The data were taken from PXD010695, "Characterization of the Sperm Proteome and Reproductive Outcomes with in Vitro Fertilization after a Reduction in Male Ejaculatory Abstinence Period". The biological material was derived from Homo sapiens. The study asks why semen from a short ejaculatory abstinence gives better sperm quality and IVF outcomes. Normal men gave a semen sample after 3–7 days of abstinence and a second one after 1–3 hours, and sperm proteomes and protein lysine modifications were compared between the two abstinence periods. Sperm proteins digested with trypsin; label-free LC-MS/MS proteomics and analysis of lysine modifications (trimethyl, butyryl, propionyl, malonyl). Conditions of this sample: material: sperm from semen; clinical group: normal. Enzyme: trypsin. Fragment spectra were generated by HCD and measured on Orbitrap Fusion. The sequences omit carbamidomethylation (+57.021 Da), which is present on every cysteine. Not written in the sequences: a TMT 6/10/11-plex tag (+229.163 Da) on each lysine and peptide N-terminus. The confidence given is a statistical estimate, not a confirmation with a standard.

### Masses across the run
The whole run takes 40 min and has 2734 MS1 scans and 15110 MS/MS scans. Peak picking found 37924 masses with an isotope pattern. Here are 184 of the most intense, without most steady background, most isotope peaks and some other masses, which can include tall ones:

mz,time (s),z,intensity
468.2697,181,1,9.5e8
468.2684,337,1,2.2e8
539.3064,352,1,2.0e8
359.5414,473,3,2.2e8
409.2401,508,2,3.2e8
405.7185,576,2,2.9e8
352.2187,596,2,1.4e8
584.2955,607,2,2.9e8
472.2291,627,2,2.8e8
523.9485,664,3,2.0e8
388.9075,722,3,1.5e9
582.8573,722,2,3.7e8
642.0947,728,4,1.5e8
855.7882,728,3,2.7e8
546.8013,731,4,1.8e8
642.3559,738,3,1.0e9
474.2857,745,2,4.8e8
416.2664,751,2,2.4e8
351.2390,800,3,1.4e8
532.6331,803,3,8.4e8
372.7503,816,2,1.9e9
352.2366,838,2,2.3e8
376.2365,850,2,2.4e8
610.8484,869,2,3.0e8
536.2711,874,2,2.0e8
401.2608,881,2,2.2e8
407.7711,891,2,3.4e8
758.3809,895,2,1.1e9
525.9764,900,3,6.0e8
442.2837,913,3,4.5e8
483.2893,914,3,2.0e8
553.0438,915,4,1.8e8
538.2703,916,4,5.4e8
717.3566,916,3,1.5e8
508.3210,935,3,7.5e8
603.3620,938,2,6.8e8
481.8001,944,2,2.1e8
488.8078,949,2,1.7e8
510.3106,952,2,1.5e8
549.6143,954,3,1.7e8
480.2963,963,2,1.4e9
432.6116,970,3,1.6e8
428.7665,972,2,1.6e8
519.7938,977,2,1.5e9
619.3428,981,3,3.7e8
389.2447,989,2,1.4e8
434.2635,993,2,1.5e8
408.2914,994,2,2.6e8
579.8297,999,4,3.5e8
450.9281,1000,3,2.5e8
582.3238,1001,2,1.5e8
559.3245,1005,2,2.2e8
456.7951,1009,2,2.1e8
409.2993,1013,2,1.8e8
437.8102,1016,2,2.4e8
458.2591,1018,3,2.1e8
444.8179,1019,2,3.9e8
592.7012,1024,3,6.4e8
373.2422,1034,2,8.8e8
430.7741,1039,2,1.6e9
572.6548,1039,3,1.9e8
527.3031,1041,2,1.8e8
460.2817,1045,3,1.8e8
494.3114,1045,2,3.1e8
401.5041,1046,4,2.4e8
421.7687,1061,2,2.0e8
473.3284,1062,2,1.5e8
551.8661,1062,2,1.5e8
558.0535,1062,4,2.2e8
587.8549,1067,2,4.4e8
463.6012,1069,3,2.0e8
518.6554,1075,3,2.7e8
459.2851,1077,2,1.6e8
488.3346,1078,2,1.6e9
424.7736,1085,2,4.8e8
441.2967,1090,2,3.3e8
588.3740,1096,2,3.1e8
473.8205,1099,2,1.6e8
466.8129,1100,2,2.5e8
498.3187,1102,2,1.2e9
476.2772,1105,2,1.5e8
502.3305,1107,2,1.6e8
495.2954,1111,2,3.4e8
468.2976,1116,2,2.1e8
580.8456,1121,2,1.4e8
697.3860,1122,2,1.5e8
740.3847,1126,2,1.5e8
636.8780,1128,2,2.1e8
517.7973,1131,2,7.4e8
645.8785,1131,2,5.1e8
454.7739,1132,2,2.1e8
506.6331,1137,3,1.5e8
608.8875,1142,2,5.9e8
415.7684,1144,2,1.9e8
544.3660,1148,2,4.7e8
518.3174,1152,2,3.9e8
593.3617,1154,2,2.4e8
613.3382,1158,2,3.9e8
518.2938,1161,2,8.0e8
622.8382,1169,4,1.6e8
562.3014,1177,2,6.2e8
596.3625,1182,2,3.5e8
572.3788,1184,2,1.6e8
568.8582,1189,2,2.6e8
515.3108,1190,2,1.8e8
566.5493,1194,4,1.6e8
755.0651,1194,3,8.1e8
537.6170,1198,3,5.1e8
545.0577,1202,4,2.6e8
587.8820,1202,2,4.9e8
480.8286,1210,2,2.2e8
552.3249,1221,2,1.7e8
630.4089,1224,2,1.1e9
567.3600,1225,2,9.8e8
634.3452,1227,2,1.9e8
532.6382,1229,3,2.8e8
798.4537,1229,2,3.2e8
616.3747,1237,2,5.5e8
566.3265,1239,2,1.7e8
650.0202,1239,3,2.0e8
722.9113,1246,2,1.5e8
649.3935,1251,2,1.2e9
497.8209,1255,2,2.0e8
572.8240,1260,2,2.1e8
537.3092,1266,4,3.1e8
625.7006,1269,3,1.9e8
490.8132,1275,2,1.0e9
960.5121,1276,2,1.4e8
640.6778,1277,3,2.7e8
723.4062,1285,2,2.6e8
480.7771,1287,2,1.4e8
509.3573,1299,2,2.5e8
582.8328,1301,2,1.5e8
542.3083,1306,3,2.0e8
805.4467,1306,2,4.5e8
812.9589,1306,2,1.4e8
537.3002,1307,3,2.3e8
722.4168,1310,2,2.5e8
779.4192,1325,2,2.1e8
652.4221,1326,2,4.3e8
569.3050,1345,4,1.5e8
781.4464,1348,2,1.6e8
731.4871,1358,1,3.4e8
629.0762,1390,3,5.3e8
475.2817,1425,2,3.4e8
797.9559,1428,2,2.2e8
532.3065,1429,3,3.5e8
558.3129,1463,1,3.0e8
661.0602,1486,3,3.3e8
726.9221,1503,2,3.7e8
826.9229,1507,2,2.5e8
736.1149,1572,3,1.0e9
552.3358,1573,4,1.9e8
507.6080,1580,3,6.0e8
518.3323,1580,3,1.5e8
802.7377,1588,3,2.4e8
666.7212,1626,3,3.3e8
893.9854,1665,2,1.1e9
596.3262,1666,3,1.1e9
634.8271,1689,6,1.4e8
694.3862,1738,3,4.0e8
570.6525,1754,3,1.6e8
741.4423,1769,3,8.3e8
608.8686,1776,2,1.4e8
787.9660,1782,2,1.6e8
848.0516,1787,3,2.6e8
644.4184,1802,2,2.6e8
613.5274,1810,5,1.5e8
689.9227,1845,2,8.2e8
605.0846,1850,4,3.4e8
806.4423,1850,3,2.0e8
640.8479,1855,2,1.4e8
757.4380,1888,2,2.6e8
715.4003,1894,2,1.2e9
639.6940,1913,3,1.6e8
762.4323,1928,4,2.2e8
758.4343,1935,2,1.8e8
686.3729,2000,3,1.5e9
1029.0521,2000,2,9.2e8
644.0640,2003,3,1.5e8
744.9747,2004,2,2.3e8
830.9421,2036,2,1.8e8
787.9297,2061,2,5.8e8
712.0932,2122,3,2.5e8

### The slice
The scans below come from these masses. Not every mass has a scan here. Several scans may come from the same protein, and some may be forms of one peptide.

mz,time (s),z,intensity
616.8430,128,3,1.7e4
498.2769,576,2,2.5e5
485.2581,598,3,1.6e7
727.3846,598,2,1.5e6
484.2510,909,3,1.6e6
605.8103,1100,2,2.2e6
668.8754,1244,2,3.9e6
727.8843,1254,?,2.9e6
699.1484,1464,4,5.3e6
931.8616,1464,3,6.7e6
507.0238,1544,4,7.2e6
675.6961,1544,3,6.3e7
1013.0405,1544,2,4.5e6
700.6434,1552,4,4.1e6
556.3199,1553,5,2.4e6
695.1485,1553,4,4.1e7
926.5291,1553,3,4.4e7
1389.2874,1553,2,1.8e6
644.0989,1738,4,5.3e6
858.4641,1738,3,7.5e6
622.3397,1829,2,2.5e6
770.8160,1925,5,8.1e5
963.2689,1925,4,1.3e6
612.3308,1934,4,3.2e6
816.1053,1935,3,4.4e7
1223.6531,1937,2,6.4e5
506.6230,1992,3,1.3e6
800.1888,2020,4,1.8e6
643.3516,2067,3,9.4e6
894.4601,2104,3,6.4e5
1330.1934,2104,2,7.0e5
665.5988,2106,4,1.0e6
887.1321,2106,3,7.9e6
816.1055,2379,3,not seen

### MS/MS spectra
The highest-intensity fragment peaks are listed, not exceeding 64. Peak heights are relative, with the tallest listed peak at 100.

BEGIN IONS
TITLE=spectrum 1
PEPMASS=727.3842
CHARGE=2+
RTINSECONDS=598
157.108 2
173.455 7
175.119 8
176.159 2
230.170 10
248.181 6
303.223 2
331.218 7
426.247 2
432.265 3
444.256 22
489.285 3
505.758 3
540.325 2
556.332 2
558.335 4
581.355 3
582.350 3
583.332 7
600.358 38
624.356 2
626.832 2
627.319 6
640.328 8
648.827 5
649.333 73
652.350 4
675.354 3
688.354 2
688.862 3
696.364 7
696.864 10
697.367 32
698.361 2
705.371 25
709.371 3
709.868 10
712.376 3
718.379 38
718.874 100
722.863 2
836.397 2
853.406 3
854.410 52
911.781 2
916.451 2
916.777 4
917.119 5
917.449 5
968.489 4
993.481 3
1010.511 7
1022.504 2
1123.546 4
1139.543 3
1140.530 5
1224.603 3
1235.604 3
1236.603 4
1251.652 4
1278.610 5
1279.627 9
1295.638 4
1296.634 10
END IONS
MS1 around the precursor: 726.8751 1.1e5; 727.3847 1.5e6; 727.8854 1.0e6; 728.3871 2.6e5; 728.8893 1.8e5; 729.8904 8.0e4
Peak assignments: 175.119 = y1 +R, 444.256 = y4 +PTA, 600.358 = y5 +R, 1022.504 = y9, 1123.546 = y10 +T, 331.218 = b1 +T, 432.265 = b2 +T, 489.285 = b3 +G, 652.350 = b4 +Y, 854.410 = b6 +SD, 1010.511 = b7 +R, 505.758 = b7^2+, 640.328 = b10^2+ +PTA, 157.108 = y1-H2O, 426.247 = y4-H2O, 582.350 = y5-H2O, 583.332 = y5-NH3, 697.367 = y6-H2O, 698.361 = y6-NH3, 836.397 = b6-H2O, 993.481 = b7-NH3, 303.223 = a1, 624.356 = a4, 718.379 = precursor-H2O^2+, 718.874 = precursor-NH3^2+, 230.170 = cleaved tag
Top candidate: TTGYSDRPTAR 0.99

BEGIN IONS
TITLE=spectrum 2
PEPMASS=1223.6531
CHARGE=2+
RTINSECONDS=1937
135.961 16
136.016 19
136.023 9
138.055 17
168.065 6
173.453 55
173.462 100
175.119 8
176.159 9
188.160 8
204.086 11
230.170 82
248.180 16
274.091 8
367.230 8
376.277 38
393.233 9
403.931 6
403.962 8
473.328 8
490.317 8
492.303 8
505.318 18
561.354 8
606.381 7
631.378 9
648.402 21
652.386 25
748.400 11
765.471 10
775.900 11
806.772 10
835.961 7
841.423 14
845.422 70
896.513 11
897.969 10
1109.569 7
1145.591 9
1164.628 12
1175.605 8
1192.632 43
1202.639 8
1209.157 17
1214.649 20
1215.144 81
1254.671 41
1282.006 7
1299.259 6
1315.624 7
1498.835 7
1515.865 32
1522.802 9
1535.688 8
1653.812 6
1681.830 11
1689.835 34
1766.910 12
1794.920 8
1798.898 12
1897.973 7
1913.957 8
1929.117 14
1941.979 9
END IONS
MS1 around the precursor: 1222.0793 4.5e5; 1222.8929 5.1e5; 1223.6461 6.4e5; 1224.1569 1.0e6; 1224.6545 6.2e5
Peak assignments: 376.277 = y1 +K, 505.318 = y2 +E, 652.386 = y3 +F, 765.471 = y4 +L, 896.513 = y5 +M, 1254.671 = y8 +PNF, 1798.898 = y14, 393.233 = b1 +Y, 492.303 = b2 +V, 648.402 = b3 +R, 1192.632 = b9, 775.900 = b12^2+ +PNF, 1681.830 = b13 +M, 841.423 = b13^2+, 1794.920 = b14 +L, 897.969 = b14^2+, 1941.979 = b15 +F, 631.378 = b3-NH3, 1175.605 = b9-NH3, 1214.649 = precursor-H2O^2+, 1215.144 = precursor-NH3^2+, 230.170 = cleaved tag
Top candidate: YVRPGGGFEPNFMLFEK 0.99

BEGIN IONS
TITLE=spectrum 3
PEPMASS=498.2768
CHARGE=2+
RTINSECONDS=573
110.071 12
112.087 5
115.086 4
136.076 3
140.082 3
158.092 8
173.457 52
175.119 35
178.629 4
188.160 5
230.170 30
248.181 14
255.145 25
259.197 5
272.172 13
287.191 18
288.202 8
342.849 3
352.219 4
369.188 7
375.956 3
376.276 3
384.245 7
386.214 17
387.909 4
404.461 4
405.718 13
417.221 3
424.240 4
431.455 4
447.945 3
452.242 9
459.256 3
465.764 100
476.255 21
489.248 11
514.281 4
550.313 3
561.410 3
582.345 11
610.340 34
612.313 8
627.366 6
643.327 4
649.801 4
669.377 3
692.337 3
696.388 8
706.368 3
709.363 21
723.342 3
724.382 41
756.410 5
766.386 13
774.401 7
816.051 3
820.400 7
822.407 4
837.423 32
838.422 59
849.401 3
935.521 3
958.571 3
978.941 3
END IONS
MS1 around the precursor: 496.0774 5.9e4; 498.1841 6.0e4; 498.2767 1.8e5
Peak assignments: 175.119 = y1 +R, 272.172 = y2 +P, 386.214 = y3 +N, 612.313 = y5 +PE, 709.363 = y6 +P, 287.191 = b1 +G, 384.245 = b2 +P, 610.340 = b4 +PE, 724.382 = b5 +N, 158.092 = y1-NH3, 255.145 = y2-NH3, 369.188 = y3-NH3, 692.337 = y6-NH3, 706.368 = b5-H2O, 259.197 = a1, 582.345 = a4, 696.388 = a5, 112.087 = imm(R-NH3), 230.170 = cleaved tag
Top candidate: GPPENPR 0.98

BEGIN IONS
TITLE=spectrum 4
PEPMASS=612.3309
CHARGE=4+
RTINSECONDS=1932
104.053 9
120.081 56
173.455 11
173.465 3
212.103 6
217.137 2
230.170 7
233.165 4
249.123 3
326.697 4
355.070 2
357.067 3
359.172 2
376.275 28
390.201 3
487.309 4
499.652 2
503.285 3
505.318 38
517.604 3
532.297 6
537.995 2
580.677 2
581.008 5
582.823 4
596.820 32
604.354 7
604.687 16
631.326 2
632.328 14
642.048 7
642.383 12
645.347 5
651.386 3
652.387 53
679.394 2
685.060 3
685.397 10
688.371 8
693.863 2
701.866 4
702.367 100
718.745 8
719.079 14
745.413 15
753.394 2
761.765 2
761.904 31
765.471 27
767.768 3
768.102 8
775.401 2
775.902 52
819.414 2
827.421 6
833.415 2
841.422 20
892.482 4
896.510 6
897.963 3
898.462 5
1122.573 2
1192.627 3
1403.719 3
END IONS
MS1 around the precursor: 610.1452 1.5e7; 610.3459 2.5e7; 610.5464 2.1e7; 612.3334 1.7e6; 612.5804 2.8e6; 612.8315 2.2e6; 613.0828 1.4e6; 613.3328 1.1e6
Same neutral mass as scan 2, at another charge and at about the same time. Shared peaks include that scan's b12^2+, b13^2+, b14^2+, y1, y2, y3, y4 and y5.
Peak assignments: 376.275 = y1 +K, 505.318 = y2 +E, 652.387 = y3 +F, 326.697 = y3^2+, 765.471 = y4 +L, 896.510 = y5 +M, 532.297 = b8^2+, 1192.627 = b9 +E, 596.820 = b9^2+, 645.347 = b10^2+ +P, 1403.719 = b11 +N, 702.367 = b11^2+, 775.902 = b12^2+ +F, 841.422 = b13^2+ +M, 897.963 = b14^2+ +L, 487.309 = y2-H2O, 212.103 = PN internal, 359.172 = PNF internal, 390.201 = LFE internal, 104.053 = imm(M), 120.081 = imm(F), 230.170 = cleaved tag, 898.462 = b14^2+ M+1
Top candidate: YVRPGGGFEPNFMLFEK 0.99

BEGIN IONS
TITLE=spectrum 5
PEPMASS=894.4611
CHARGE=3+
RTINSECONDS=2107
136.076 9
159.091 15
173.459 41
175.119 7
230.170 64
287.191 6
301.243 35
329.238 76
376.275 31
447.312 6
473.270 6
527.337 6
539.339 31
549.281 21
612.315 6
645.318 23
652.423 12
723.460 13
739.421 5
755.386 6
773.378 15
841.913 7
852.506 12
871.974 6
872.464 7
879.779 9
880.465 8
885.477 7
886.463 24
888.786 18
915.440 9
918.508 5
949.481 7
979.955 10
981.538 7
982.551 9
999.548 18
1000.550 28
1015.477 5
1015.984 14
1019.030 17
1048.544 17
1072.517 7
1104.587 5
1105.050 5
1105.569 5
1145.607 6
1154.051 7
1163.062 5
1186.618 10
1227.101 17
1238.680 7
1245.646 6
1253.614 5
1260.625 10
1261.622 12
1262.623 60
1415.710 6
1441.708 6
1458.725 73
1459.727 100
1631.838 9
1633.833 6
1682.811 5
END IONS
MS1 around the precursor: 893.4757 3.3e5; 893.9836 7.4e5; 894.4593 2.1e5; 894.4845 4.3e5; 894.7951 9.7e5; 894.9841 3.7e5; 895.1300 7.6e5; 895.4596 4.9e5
Peak assignments: 376.275 = y1 +K, 539.339 = y2 +Y, 652.423 = y3 +L, 723.460 = y4 +A, 852.506 = y5 +E, 1682.811 = y11, 841.913 = y11^2+, 1019.030 = y14^2+ +QLI, 1105.050 = y16^2+ +GD, 287.191 = b1 +G, 473.270 = b2 +W, 645.318 = b4 +GD, 773.378 = b5 +Q, 886.463 = b6 +L, 999.548 = b7 +I, 981.538 = b7-H2O, 888.786 = precursor-NH3^3+, 136.076 = imm(Y), 159.091 = imm(W), 230.170 = cleaved tag
Top candidate: GWGDQLIWTQTYEEALYK with a sodium ion in place of a proton (+21.982 Da) (unlocalised) 0.90

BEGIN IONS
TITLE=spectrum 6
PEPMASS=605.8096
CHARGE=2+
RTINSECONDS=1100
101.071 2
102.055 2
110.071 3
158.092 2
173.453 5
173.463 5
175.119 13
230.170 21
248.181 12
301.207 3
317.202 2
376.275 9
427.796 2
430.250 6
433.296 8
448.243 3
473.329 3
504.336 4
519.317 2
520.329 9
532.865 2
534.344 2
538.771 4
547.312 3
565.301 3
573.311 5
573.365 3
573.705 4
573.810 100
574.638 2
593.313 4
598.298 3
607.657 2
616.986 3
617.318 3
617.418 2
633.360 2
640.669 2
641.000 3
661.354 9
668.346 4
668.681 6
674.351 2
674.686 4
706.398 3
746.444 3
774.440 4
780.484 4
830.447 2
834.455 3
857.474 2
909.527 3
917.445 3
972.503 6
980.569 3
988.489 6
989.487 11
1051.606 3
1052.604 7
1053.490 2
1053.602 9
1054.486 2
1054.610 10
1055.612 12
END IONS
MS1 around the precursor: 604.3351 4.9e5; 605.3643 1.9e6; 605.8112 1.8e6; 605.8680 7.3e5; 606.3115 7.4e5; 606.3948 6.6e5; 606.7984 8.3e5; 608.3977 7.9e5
Peak assignments: 175.119 = y1 +R, 317.202 = b1 +S, 448.243 = b2 +M, 547.312 = b3 +V, 661.354 = b4 +N, 774.440 = b5 +L, 158.092 = y1-NH3, 857.474 = b6-CH4SO, 972.503 = b7-CH4SO, 519.317 = a3, 633.360 = a4, 746.444 = a5, 573.810 = precursor-CH4SO^2+, 230.170 = cleaved tag
Top candidate: SMVNLM[Oxidation]DR 0.90
Likely co-fragmented peptide: AEYAVAK (2+), giving 376.275 = y1, 430.250 = b2, 593.313 = b3, 617.418 = y4, 780.484 = y5, 834.455 = b6, 909.527 = y6

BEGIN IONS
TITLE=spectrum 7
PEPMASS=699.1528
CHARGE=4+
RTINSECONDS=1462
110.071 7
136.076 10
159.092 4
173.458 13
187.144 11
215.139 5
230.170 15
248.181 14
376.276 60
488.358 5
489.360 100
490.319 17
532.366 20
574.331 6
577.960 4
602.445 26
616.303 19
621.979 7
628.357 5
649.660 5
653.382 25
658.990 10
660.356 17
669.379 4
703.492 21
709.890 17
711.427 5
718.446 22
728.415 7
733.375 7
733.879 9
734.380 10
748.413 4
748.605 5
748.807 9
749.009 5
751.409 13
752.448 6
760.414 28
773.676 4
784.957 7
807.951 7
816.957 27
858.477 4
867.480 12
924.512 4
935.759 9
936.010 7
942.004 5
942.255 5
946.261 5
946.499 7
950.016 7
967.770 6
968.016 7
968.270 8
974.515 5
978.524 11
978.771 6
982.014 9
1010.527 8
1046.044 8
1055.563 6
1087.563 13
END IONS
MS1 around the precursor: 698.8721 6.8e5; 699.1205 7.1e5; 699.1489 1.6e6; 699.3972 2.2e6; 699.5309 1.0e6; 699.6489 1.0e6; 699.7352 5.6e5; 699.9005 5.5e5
Peak assignments: 376.276 = y1 +K, 489.360 = y2 +L, 602.445 = y3 +I, 703.492 = y4 +T, 733.375 = b4, 574.331 = b6^2+ +GK, 660.356 = b8^2+ +GD, 709.890 = b9^2+ +V, 760.414 = b10^2+ +T, 816.957 = b11^2+ +I, 867.480 = b12^2+ +T, 982.014 = b14^2+ +ND, 1010.527 = b15^2+ +G, 1046.044 = b16^2+ +A, 669.379 = b4-CH4SO, 751.409 = b10-H2O^2+, 807.951 = b11-H2O^2+, 858.477 = b12-H2O^2+, 1087.563 = b17-H2O^2+, 187.144 = TI-CO internal, 215.139 = TI internal, 230.170 = cleaved tag
Top candidate: M[Oxidation]IQDGKGDVTITNDGATILK 0.90

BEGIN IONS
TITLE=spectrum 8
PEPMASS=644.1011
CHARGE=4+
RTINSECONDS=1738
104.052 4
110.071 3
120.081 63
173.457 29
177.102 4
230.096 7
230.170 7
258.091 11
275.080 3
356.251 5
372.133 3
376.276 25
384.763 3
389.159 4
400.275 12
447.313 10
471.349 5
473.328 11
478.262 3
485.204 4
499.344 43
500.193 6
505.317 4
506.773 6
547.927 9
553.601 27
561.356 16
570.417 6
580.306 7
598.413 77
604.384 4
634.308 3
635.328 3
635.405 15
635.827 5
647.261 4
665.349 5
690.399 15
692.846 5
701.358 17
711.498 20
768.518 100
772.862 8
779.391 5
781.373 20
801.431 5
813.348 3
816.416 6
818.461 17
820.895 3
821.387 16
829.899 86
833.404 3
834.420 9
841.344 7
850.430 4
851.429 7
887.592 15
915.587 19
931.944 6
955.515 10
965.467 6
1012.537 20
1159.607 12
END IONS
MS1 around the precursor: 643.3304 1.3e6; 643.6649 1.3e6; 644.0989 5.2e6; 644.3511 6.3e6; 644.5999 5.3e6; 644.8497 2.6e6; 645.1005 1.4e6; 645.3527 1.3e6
Peak assignments: 376.276 = y1 +K, 447.313 = y2 +A, 561.356 = y3 +N, 690.399 = y4 +E, 818.461 = y5 +Q, 955.515 = y6 +H, 478.262 = y6^2+, 1012.537 = y7 +G, 506.773 = y7^2+, 1159.607 = y8 +F, 580.306 = y8^2+, 701.358 = y10^2+ +NQ, 781.373 = y11^2+ +C, 829.899 = y12^2+ +P, 553.601 = y12^3+, 931.944 = y14^2+ +GF, 400.275 = b2 +GL, 499.344 = b3 +V, 598.413 = b4 +V, 711.498 = b5 +L, 768.518 = b6 +G, 915.587 = b7 +F, 801.431 = y5-NH3, 635.328 = y9-H2O^2+, 635.827 = y9-NH3^2+, 692.846 = y10-NH3^2+, 772.862 = y11-NH3^2+, 820.895 = y12-H2O^2+, 821.387 = y12-NH3^2+, 471.349 = a3, 570.417 = a4, 887.592 = a7, 230.096 = PC-CO internal, 258.091 = PC internal, 275.080 = CN internal, 372.133 = PCN internal, 500.193 = PCNQ internal, 647.261 = PCNQF internal, 110.071 = imm(H), 120.081 = imm(F), 230.170 = cleaved tag
Top candidate: GLVVLGFPCNQFGHQENAK 0.99
Likely co-fragmented peptide: MDASLSMLANCEK (3+), giving 505.317 = y2, 634.308 = b4, 665.349 = y3, 779.391 = y4, 834.420 = b6, 850.430 = y5, 965.467 = b7

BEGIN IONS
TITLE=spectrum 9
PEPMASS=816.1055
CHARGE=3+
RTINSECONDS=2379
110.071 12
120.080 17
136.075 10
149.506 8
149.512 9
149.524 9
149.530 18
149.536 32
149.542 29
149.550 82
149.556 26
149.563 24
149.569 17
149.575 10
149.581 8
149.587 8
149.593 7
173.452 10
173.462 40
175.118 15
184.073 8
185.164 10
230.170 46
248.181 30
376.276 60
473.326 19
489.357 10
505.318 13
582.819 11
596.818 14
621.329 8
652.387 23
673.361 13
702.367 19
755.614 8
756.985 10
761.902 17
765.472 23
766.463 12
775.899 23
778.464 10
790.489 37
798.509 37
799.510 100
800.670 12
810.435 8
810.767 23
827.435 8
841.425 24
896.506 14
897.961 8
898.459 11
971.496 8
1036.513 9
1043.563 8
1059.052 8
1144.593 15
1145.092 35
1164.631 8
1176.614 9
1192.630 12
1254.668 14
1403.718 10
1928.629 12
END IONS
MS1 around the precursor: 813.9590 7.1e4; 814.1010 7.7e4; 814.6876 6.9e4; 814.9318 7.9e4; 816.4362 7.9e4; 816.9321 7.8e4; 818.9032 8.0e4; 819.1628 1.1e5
The same neutral mass as scan 4, at another charge, but 7 min later. Shared peaks include that scan's b12^2+, b13^2+, b14^2+, y1, y2, y3, y4 and y5.
Peak assignments: 376.276 = y1 +K, 505.318 = y2 +E, 652.387 = y3 +F, 765.472 = y4 +L, 896.506 = y5 +M, 1043.563 = y6 +F, 1254.668 = y8 +PN, 1192.630 = b9, 596.818 = b9^2+, 1403.718 = b11 +PN, 702.367 = b11^2+, 775.899 = b12^2+ +F, 841.425 = b13^2+ +M, 897.961 = b14^2+ +L, 971.496 = b15^2+ +F, 1164.631 = a9, 810.435 = precursor-NH3^3+, 120.080 = imm(F), 136.075 = imm(Y), 230.170 = cleaved tag, 810.767 = precursor-NH3^3+ M+1, 898.459 = b14^2+ M+1
Top candidate: YVRPGGGFEPNFMLFEK 0.90

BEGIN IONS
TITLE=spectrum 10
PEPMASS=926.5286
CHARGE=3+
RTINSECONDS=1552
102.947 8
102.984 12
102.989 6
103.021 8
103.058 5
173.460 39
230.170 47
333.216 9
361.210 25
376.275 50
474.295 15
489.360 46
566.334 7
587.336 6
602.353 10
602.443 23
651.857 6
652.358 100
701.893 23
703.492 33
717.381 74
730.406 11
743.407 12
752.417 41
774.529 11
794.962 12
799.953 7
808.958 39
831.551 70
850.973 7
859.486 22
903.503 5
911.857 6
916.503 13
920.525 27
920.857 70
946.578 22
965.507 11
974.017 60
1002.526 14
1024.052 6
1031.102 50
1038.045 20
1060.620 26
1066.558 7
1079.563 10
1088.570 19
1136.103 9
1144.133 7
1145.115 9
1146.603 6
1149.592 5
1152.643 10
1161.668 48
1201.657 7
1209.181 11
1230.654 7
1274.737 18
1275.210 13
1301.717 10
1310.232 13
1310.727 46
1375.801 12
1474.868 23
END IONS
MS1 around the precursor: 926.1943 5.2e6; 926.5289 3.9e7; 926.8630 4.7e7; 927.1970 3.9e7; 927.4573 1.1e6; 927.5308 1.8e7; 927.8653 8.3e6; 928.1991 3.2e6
Against scan 7, the neutral mass is about 16.02 Da lighter. The peaks in common include scan 7's y1, y2, y3 and y4. Shifted by that mass, divided by the ion's charge: scan 7's b6^2+ to 566.334, b8^2+ to 652.358, b9^2+ to 701.893, b10^2+ to 752.417, b11^2+ to 808.958.
Peak assignments: 376.275 = y1 +K, 489.360 = y2 +L, 602.443 = y3 +I, 703.492 = y4 +T, 774.529 = y5 +A, 831.551 = y6 +G, 946.578 = y7 +D, 1060.620 = y8 +N, 1161.668 = y9 +T, 1375.801 = y11 +TI, 1474.868 = y12 +V, 1031.102 = y16^2+, 1152.643 = y18^2+ +QD, 1209.181 = y19^2+ +I, 361.210 = b1 +M, 474.295 = b2 +I, 602.353 = b3 +Q, 717.381 = b4 +D, 566.334 = b6^2+ +GK, 652.358 = b8^2+ +GD, 701.893 = b9^2+ +V, 752.417 = b10^2+ +T, 808.958 = b11^2+ +I, 859.486 = b12^2+ +T, 916.503 = b13^2+ +N, 974.017 = b14^2+ +D, 1002.526 = b15^2+ +G, 1038.045 = b16^2+ +A, 1088.570 = b17^2+ +T, 1145.115 = b18^2+ +I, 1201.657 = b19^2+ +L, 1144.133 = y18-NH3^2+, 743.407 = b10-H2O^2+, 799.953 = b11-H2O^2+, 850.973 = b12-NH3^2+, 965.507 = b14-NH3^2+, 1079.563 = b17-H2O^2+, 1136.103 = b18-H2O^2+, 333.216 = a1, 920.525 = precursor-H2O^3+, 920.857 = precursor-NH3^3+, 587.336 = DGKG internal, 230.170 = cleaved tag
Top candidate: MIQDGKGDVTITNDGATILK 0.99

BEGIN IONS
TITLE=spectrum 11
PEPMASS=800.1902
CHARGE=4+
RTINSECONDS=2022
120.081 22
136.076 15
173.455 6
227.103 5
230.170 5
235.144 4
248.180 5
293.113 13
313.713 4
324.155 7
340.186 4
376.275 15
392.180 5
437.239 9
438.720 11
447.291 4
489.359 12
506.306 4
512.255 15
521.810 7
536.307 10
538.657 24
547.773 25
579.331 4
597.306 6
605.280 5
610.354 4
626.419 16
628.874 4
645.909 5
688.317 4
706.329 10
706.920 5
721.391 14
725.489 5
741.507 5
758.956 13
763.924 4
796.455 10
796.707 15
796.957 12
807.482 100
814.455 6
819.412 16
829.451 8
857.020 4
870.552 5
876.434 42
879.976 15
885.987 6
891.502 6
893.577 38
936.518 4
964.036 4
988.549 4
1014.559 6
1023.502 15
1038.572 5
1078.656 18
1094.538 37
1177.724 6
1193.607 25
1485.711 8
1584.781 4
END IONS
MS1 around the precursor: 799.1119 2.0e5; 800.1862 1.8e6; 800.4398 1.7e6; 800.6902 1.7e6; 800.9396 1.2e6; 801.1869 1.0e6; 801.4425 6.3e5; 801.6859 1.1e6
Peak assignments: 376.275 = y1 +K, 489.359 = y2 +L, 626.419 = y3 +H, 313.713 = y3^2+, 725.489 = y4 +V, 893.577 = y6 +PA, 447.291 = y6^2+, 1078.656 = y8 +GQ, 1177.724 = y9 +V, 645.909 = y10^2+ +L, 758.956 = y12^2+ +PE, 506.306 = y12^3+, 807.482 = y13^2+ +P, 538.657 = y13^3+, 857.020 = y14^2+ +V, 605.280 = b3 +DME, 706.329 = b4 +T, 819.412 = b5 +I, 876.434 = b6 +G, 1023.502 = b7 +F, 1094.538 = b8 +A, 1193.607 = b9 +V, 1485.711 = b11 +YE, 1584.781 = b12 +V, 688.317 = b4-H2O, 227.103 = PE internal, 293.113 = YE internal, 324.155 = PPE internal, 340.186 = PEL internal, 392.180 = VYE internal, 437.239 = PPEL internal, 536.307 = PPELV internal, 120.081 = imm(F), 136.076 = imm(Y), 230.170 = cleaved tag
Top candidate: DMETIGFAVYEVPPELVGQPAVHLK 0.99

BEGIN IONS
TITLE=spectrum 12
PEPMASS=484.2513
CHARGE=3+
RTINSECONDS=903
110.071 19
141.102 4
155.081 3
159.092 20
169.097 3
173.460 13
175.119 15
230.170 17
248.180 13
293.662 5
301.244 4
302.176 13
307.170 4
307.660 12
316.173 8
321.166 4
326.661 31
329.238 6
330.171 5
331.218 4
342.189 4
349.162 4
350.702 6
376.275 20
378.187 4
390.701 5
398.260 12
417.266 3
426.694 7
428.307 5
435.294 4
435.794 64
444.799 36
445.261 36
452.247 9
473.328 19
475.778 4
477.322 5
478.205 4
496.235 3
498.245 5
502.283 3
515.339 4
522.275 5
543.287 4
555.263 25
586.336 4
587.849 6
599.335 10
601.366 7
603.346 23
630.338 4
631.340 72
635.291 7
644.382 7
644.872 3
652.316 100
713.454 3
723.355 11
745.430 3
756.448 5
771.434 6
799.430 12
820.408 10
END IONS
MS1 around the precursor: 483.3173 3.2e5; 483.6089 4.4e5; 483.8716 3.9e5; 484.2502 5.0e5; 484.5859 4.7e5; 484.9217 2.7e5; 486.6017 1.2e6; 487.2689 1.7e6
Peak assignments: 175.119 = y1 +R, 498.245 = y4 +GHE, 555.263 = y5 +G, 652.316 = y6 +P, 326.661 = y6^2+, 723.355 = y7 +A, 820.408 = y8 +P, 331.218 = b1 +T, 445.261 = b2 +N, 631.340 = b3 +W, 799.430 = b5 +PA, 635.291 = y6-NH3, 417.266 = a2, 603.346 = a3, 771.434 = a5, 141.102 = PA-CO internal, 155.081 = PG internal, 169.097 = PA internal, 349.162 = PGGH internal, 478.205 = PGGHE internal, 110.071 = imm(H), 159.092 = imm(W), 230.170 = cleaved tag
Top candidate: TNWPAPGGHER 0.99

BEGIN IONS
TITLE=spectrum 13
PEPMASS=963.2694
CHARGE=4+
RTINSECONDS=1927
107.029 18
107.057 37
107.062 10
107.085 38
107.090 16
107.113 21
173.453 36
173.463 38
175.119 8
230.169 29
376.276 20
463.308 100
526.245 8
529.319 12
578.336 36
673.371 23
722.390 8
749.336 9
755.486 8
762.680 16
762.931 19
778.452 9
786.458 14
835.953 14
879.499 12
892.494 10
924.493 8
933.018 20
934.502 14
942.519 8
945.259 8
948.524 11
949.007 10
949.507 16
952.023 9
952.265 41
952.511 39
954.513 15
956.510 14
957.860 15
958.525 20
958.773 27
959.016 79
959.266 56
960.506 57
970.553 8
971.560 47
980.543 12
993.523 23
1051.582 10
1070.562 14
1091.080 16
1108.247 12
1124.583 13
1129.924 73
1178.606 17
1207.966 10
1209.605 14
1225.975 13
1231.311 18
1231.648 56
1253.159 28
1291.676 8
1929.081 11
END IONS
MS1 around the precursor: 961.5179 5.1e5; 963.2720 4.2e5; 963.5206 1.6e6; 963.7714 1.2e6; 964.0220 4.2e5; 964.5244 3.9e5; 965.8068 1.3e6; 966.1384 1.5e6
Peak assignments: 376.276 = y1 +K, 463.308 = y2 +S, 578.336 = y3 +N[Deamidated], 778.452 = y5 +SL, 879.499 = y6 +T, 980.543 = y7 +T, 1051.582 = y8 +A, 933.018 = y15^2+, 1253.159 = y21^2+, 960.506 = y24^3+ +MSR, 529.319 = b3 +GIE, 755.486 = b5 +IL, 971.560 = b7 +TD, 673.371 = b10^2+ +MSR, 835.953 = b13^2+ +PVE, 892.494 = b14^2+ +L, 993.523 = b16^2+ +SD, 1129.924 = b29^3+, 924.493 = y15-NH3^2+, 958.773 = precursor-H2O^4+, 959.016 = precursor-NH3^4+, 230.169 = cleaved tag, 959.266 = precursor-NH3^4+ M+1
Top candidate: GIEILTDMSRPVELSDRETLLNSATTSLN[Deamidated]SK 0.90

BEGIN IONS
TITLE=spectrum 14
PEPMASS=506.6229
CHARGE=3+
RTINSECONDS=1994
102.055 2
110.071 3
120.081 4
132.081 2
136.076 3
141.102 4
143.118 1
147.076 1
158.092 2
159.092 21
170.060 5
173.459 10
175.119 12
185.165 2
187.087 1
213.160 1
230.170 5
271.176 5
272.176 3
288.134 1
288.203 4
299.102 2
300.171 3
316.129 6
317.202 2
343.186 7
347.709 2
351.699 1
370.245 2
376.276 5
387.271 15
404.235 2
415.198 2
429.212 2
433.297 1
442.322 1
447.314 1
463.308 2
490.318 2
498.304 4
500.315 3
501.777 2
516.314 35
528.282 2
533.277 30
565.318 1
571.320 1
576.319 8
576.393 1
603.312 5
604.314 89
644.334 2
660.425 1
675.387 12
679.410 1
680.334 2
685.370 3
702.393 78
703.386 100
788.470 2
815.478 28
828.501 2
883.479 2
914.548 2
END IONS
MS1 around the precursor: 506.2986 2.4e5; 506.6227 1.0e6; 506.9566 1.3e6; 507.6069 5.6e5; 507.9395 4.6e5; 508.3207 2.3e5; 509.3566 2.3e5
Peak assignments: 175.119 = y1 +R, 288.203 = y2 +L, 387.271 = y3 +V, 516.314 = y4 +E, 702.393 = y5 +W, 351.699 = y5^2+, 815.478 = y6 +I, 914.548 = y7 +V, 317.202 = b1 +S, 404.235 = b2 +S, 533.277 = b3 +E, 604.314 = b4 +A, 703.386 = b5 +V, 158.092 = y1-NH3, 271.176 = y2-NH3, 370.245 = y3-NH3, 498.304 = y4-H2O, 343.186 = y5-NH3^2+, 685.370 = b5-H2O, 576.319 = a4, 675.387 = a5, 185.165 = VI-CO internal, 213.160 = VI internal, 272.176 = IW-CO internal, 288.134 = WE-CO internal, 300.171 = IW internal, 316.129 = WE internal, 415.198 = WEV internal, 429.212 = IWE internal, 528.282 = VIWE internal, 102.055 = imm(E), 159.092 = imm(W), 230.170 = cleaved tag
Top candidate: SSEAVIWEVLR 0.99

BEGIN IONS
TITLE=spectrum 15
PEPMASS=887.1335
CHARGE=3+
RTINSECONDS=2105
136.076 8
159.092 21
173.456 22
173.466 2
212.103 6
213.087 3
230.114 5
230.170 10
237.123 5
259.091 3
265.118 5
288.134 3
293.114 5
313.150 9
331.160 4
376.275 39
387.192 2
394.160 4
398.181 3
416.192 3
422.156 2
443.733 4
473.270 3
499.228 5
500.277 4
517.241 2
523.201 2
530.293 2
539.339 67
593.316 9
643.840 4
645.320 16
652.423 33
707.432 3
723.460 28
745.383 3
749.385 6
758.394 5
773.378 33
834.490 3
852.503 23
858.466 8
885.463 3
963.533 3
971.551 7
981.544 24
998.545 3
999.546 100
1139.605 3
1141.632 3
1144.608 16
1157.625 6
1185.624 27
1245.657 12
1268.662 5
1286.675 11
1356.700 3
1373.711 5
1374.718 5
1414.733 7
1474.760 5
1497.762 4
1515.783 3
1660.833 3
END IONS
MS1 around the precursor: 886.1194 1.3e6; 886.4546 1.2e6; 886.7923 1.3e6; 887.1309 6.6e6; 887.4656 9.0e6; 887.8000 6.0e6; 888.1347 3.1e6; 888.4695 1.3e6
Compared with scan 5, this peptide measures about 21.98 Da lighter. The peaks in common include scan 5's b4, b5, b7, y1, y2, y3, y4 and y5. Shifted by that mass: that scan's y11 to 1660.833.
Peak assignments: 376.275 = y1 +K, 539.339 = y2 +Y, 652.423 = y3 +L, 723.460 = y4 +A, 852.503 = y5 +E, 981.544 = y6 +E, 1144.608 = y7 +Y, 1245.657 = y8 +T, 1373.711 = y9 +Q, 1474.760 = y10 +T, 1660.833 = y11 +W, 473.270 = b2 +GW, 530.293 = b3 +G, 645.320 = b4 +D, 773.378 = b5 +Q, 999.546 = b7 +LI, 1185.624 = b8 +W, 1286.675 = b9 +T, 1414.733 = b10 +Q, 1515.783 = b11 +T, 834.490 = y5-H2O, 963.533 = y6-H2O, 1356.700 = y9-NH3, 1268.662 = b9-H2O, 1497.762 = b11-H2O, 745.383 = a5, 971.551 = a7, 1157.625 = a8, 212.103 = TQ-H2O internal, 230.114 = TQ internal, 237.123 = TY-CO internal, 259.091 = EE internal, 265.118 = TY internal, 288.134 = WT internal, 293.114 = YE internal, 313.150 = TQT-H2O internal, 331.160 = TQT internal, 394.160 = TYE internal, 398.181 = WTQ-H2O internal, 416.192 = WTQ internal, 422.156 = YEE internal, 517.241 = WTQT internal, 523.201 = TYEE internal, 136.076 = imm(Y), 159.092 = imm(W), 230.170 = cleaved tag, 1374.718 = y9 M+1
Top candidate: GWGDQLIWTQTYEEALYK 0.99

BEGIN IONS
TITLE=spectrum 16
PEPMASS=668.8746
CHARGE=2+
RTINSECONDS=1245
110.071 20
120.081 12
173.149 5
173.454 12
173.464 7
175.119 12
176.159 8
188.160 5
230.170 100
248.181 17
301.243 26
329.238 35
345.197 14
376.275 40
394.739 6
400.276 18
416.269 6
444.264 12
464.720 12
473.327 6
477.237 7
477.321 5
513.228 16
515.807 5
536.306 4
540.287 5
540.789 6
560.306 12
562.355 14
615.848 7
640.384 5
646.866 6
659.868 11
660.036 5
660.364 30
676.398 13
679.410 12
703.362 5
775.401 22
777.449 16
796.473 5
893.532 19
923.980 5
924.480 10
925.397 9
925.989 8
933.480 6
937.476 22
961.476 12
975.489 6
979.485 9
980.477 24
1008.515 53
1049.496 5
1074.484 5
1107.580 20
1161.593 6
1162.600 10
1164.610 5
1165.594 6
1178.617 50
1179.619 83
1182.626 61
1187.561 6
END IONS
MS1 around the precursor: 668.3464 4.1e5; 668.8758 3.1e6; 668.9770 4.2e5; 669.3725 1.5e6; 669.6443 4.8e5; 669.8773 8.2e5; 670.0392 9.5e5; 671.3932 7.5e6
Peak assignments: 376.275 = y1 +K, 562.355 = y2 +W, 676.398 = y3 +N, 777.449 = y4 +T, 937.476 = y5 +C, 1008.515 = y6 +A, 329.238 = b1 +V, 400.276 = b2 +A, 560.306 = b3 +C, 775.401 = b5 +TN, 961.476 = b6 +W, 301.243 = a1, 933.480 = a6, 659.868 = precursor-H2O^2+, 660.364 = precursor-NH3^2+, 230.170 = cleaved tag
Top candidate: VACTNWK 0.99

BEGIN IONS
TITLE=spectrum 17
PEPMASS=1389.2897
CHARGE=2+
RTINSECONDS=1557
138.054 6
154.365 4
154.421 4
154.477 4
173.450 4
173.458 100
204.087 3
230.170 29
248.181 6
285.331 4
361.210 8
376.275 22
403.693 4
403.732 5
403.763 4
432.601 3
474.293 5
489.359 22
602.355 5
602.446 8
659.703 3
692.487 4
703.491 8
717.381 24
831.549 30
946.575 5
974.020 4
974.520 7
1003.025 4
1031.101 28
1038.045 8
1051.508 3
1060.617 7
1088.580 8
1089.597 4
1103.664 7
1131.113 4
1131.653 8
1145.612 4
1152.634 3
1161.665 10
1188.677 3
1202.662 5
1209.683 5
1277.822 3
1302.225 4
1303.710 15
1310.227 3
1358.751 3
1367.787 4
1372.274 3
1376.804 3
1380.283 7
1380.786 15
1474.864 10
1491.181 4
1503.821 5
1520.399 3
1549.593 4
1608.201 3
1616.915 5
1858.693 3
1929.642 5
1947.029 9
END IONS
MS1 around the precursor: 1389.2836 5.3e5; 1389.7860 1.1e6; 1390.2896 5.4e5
The same neutral mass as scan 10, in a different charge state and at about the same time. The peaks in common include scan 10's y4, y6, y7, y8, y9, y12, y16^2+ and y18^2+.
Peak assignments: 376.275 = y1 +K, 489.359 = y2 +L, 602.446 = y3 +I, 703.491 = y4 +T, 831.549 = y6 +GA, 946.575 = y7 +D, 1060.617 = y8 +N, 1161.665 = y9 +T, 1474.864 = y12 +VTI, 1031.101 = y16^2+, 1152.634 = y18^2+ +QD, 361.210 = b1 +M, 474.293 = b2 +I, 602.355 = b3 +Q, 717.381 = b4 +D, 1131.653 = b6 +GK, 1188.677 = b7 +G, 1303.710 = b8 +D, 1503.821 = b10 +VT, 1616.915 = b11 +I, 1947.029 = b14 +TND, 974.020 = b14^2+, 1038.045 = b16^2+ +GA, 1103.664 = a6, 1380.283 = precursor-H2O^2+, 1380.786 = precursor-NH3^2+, 230.170 = cleaved tag, 974.520 = b14^2+ M+1
Top candidate: MIQDGKGDVTITNDGATILK 0.99

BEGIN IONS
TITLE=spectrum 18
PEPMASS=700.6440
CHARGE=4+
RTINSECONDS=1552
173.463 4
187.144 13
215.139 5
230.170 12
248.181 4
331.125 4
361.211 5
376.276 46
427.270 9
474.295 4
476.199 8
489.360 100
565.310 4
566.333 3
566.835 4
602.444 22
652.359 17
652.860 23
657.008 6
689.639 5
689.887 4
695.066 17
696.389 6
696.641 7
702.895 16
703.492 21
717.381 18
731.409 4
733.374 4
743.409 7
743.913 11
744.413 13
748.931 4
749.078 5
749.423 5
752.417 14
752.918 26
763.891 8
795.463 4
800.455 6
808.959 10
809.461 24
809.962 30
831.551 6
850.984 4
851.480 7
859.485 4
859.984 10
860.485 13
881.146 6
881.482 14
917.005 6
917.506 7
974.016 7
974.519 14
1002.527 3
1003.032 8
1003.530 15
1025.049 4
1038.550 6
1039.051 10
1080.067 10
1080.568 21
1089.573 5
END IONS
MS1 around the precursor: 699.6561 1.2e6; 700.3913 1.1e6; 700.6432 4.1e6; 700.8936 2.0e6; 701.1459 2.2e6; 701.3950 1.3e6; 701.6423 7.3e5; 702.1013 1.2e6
Peak assignments: none made
Top candidate: no peptide assigned

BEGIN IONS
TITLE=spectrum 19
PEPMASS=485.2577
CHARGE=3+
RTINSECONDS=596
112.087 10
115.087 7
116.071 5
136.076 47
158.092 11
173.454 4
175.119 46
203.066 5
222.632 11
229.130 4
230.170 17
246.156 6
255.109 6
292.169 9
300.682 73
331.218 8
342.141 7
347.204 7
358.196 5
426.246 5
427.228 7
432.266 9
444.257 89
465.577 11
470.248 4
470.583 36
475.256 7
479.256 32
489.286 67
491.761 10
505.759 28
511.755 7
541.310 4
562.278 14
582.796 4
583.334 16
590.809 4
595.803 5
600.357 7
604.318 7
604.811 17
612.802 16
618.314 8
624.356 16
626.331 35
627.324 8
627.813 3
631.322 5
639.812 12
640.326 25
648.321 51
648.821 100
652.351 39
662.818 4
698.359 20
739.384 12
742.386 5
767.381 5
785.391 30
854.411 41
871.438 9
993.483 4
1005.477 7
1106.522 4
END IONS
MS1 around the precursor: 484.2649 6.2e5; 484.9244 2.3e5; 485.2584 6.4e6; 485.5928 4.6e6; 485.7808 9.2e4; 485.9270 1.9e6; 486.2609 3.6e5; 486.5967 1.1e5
Same neutral mass as scan 1, in a different charge state and at about the same time. Shared peaks include that scan's b3, b4, b6, b7^2+, b10^2+, y1, y4 and y5.
Peak assignments: 175.119 = y1 +R, 246.156 = y2 +A, 347.204 = y3 +T, 444.257 = y4 +P, 222.632 = y4^2+, 600.357 = y5 +R, 300.682 = y5^2+, 358.196 = y6^2+ +D, 511.755 = y9^2+ +GYS, 562.278 = y10^2+ +T, 331.218 = b1 +T, 432.266 = b2 +T, 489.286 = b3 +G, 652.351 = b4 +Y, 739.384 = b5 +S, 854.411 = b6 +D, 505.759 = b7^2+ +R, 604.811 = b9^2+ +PT, 640.326 = b10^2+ +A, 158.092 = y1-NH3, 229.130 = y2-NH3, 426.246 = y4-H2O, 427.228 = y4-NH3, 583.334 = y5-NH3, 292.169 = y5-NH3^2+, 698.359 = y6-NH3, 785.391 = y7-NH3, 1005.477 = y9-NH3, 1106.522 = y10-NH3, 993.483 = b7-NH3, 595.803 = b9-H2O^2+, 631.322 = b10-H2O^2+, 624.356 = a4, 479.256 = precursor-H2O^3+, 203.066 = SD internal, 112.087 = imm(R-NH3), 136.076 = imm(Y), 230.170 = cleaved tag
Top candidate: TTGYSDRPTAR 0.99

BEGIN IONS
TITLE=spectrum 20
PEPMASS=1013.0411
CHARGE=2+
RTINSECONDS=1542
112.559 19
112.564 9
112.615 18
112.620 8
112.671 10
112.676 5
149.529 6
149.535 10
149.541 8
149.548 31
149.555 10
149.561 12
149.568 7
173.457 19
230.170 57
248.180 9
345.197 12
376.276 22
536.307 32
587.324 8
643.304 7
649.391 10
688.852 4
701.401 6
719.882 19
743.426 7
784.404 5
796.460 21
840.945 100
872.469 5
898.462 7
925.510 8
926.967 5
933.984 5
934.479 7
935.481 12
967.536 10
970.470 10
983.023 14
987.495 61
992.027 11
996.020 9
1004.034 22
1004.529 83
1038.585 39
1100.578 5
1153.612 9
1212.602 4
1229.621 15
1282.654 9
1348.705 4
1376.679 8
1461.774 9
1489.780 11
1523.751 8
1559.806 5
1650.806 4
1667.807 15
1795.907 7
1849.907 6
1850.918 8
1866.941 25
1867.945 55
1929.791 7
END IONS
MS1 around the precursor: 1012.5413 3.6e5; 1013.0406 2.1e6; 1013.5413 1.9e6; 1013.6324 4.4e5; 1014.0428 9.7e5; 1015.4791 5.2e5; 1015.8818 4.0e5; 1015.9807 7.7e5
Peak assignments: 376.276 = y1 +K, 536.307 = y2 +C, 649.391 = y3 +I, 796.460 = y4 +F, 925.510 = y5 +E, 1038.585 = y6 +I, 1153.612 = y7 +D, 1282.654 = y8 +E, 719.882 = y9^2+ +R, 784.404 = y10^2+ +E, 840.945 = y11^2+ +I, 345.197 = b1 +D, 587.324 = b3 +IE, 743.426 = b4 +R, 872.469 = b5 +E, 987.495 = b6 +D, 1100.578 = b7 +I, 1229.621 = b8 +E, 1376.679 = b9 +F, 688.852 = b9^2+, 1489.780 = b10 +I, 970.470 = b6-NH3, 1212.602 = b8-NH3, 1348.705 = a9, 1461.774 = a10, 1004.034 = precursor-H2O^2+, 1004.529 = precursor-NH3^2+, 230.170 = cleaved tag
Top candidate: DIEREDIEFICK 0.99

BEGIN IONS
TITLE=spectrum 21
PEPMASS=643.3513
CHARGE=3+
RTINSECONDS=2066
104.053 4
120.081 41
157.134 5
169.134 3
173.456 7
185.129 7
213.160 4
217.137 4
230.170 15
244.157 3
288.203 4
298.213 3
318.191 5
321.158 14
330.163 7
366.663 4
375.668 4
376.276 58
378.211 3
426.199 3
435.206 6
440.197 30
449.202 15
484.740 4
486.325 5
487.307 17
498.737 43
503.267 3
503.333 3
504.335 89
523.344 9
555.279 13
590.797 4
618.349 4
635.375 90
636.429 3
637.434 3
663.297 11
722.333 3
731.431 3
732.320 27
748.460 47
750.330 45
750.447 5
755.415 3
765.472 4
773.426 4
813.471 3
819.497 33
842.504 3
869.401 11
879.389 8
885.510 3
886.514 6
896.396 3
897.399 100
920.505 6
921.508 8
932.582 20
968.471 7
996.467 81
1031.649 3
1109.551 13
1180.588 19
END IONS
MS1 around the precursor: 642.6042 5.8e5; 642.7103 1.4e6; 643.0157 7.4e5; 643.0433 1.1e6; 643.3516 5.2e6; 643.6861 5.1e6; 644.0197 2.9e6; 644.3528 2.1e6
Peak assignments: 376.276 = y1 +K, 504.335 = y2 +Q, 635.375 = y3 +M, 318.191 = y3^2+, 748.460 = y4 +L, 819.497 = y5 +A, 932.582 = y6 +L, 1031.649 = y7 +V, 503.267 = b3 +ESG, 663.297 = b4 +C, 750.330 = b5 +S, 897.399 = b6 +F, 996.467 = b7 +V, 1109.551 = b8 +L, 1180.588 = b9 +A, 486.325 = y2-H2O, 487.307 = y2-NH3, 244.157 = y2-NH3^2+, 618.349 = y3-NH3, 731.431 = y4-NH3, 732.320 = b5-H2O, 879.389 = b6-H2O, 722.333 = a5, 869.401 = a6, 968.471 = a7, 157.134 = LA-CO internal, 185.129 = LA internal, 213.160 = VL internal, 298.213 = LAL internal, 104.053 = imm(M), 120.081 = imm(F), 230.170 = cleaved tag
Top candidate: ESGCSFVLALMQK 0.99

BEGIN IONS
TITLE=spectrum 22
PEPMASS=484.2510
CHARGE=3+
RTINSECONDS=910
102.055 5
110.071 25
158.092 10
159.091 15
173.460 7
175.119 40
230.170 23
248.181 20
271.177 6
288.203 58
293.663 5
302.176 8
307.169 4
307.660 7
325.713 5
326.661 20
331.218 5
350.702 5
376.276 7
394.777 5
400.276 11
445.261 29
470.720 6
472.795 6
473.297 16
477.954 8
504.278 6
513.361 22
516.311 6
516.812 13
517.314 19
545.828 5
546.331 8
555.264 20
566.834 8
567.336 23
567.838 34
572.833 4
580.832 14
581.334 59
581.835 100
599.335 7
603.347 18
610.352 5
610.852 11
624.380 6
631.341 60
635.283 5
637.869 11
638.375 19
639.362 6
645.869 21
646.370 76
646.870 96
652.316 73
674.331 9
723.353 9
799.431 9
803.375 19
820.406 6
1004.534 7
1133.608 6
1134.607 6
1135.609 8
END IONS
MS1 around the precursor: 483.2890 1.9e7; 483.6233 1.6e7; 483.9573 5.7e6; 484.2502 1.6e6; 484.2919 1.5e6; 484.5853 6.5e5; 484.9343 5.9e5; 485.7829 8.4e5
The same precursor as scan 12 and at about the same time. Recurring here: that scan's b3, b5, y1, y5, y6, y6^2+, y7 and y8.
Peak assignments: 175.119 = y1 +R, 555.264 = y5, 652.316 = y6 +P, 326.661 = y6^2+, 723.353 = y7 +A, 820.406 = y8 +P, 331.218 = b1 +T, 445.261 = b2 +N, 631.341 = b3 +W, 799.431 = b5 +PA, 158.092 = y1-NH3, 635.283 = y6-NH3, 803.375 = y8-NH3, 603.347 = a3, 102.055 = imm(E), 110.071 = imm(H), 159.091 = imm(W), 230.170 = cleaved tag
Top candidate: TNWPAPGGHER 0.99

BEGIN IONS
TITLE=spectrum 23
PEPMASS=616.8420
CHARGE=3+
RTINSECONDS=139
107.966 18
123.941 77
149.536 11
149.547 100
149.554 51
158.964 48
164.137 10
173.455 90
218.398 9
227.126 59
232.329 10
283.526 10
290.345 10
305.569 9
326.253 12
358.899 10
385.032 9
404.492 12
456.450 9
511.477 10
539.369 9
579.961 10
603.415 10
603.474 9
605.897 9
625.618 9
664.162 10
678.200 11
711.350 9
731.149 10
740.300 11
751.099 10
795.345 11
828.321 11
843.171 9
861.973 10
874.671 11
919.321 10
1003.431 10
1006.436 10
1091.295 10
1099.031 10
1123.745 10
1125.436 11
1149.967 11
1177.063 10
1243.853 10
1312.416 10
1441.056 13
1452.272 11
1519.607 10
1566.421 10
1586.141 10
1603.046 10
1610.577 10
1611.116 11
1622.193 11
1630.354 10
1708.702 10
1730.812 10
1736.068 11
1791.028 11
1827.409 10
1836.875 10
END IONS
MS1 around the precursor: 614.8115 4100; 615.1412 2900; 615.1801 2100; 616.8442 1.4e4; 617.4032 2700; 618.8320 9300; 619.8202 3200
Peak assignments: none made
Top candidate: none found

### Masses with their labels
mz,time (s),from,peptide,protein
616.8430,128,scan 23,unlabelled,-
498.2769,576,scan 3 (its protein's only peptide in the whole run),GPPENPR,CEP131 (rests on one peptide)
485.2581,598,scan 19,TTGYSDRPTAR,ARFGAP3
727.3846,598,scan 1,TTGYSDRPTAR,ARFGAP3
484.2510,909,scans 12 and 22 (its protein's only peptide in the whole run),TNWPAPGGHER,NUPR2 (rests on one peptide)
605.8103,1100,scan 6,SMVNLM[Oxidation]DR,CAPN1
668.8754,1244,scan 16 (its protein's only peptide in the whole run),VACTNWK,CHST13 (or a close relative) (rests on one peptide)
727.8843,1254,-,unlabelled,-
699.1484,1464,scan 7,M[Oxidation]IQDGKGDVTITNDGATILK,CCT4
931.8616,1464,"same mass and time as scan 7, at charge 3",M[Oxidation]IQDGKGDVTITNDGATILK,CCT4
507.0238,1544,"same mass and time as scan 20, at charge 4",DIEREDIEFICK,CCT4
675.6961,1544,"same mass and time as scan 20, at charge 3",DIEREDIEFICK,CCT4
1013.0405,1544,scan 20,DIEREDIEFICK,CCT4
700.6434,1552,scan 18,unlabelled,-
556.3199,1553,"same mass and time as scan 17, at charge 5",MIQDGKGDVTITNDGATILK,CCT4
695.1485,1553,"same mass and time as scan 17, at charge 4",MIQDGKGDVTITNDGATILK,CCT4
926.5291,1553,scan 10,MIQDGKGDVTITNDGATILK,CCT4
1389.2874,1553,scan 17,MIQDGKGDVTITNDGATILK,CCT4
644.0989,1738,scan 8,GLVVLGFPCNQFGHQENAK,GPX1
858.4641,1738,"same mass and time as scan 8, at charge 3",GLVVLGFPCNQFGHQENAK,GPX1
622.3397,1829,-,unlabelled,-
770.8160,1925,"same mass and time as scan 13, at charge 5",GIEILTDMSRPVELSDRETLLNSATTSLN[Deamidated]SK,CCT4
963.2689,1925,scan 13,GIEILTDMSRPVELSDRETLLNSATTSLN[Deamidated]SK,CCT4
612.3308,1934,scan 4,YVRPGGGFEPNFMLFEK,GPX1
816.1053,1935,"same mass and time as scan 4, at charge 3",YVRPGGGFEPNFMLFEK,GPX1
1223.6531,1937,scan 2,YVRPGGGFEPNFMLFEK,GPX1
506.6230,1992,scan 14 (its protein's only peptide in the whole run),SSEAVIWEVLR,MAGED2 (rests on one peptide)
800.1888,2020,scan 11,DMETIGFAVYEVPPELVGQPAVHLK,CAPN1
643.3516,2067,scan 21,ESGCSFVLALMQK,CAPN1
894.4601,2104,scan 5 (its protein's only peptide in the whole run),"GWGDQLIWTQTYEEALYK and a sodium ion in place of a proton (+21.982 Da), position not fixed by the fragments",AGR2 (rests on one peptide)
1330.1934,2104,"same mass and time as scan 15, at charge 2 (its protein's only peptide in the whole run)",GWGDQLIWTQTYEEALYK,AGR2 (rests on one peptide)
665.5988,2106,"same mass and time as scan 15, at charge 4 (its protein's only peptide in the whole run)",GWGDQLIWTQTYEEALYK,AGR2 (rests on one peptide)
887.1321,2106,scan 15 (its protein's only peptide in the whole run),GWGDQLIWTQTYEEALYK,AGR2 (rests on one peptide)
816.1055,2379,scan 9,YVRPGGGFEPNFMLFEK,GPX1

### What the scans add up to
- Scans 2, 4, 8 and 9: 2 peptides of Glutathione peroxidase 1 (GPX1, P07203). These scans cover residues 70-88 and 98-114 of its 203 residues.
- Scans 6, 11 and 21: 3 peptides of Calpain-1 catalytic subunit (CAPN1, P07384). These scans cover residues 414-426, 437-461 and 592-599 of its 714 residues.
- Scans 7, 10, 13, 17 and 20: 3 peptides of T-complex protein 1 subunit delta (CCT4, P50991). These scans cover residues 60-79, 144-174 and 327-338 of its 539 residues.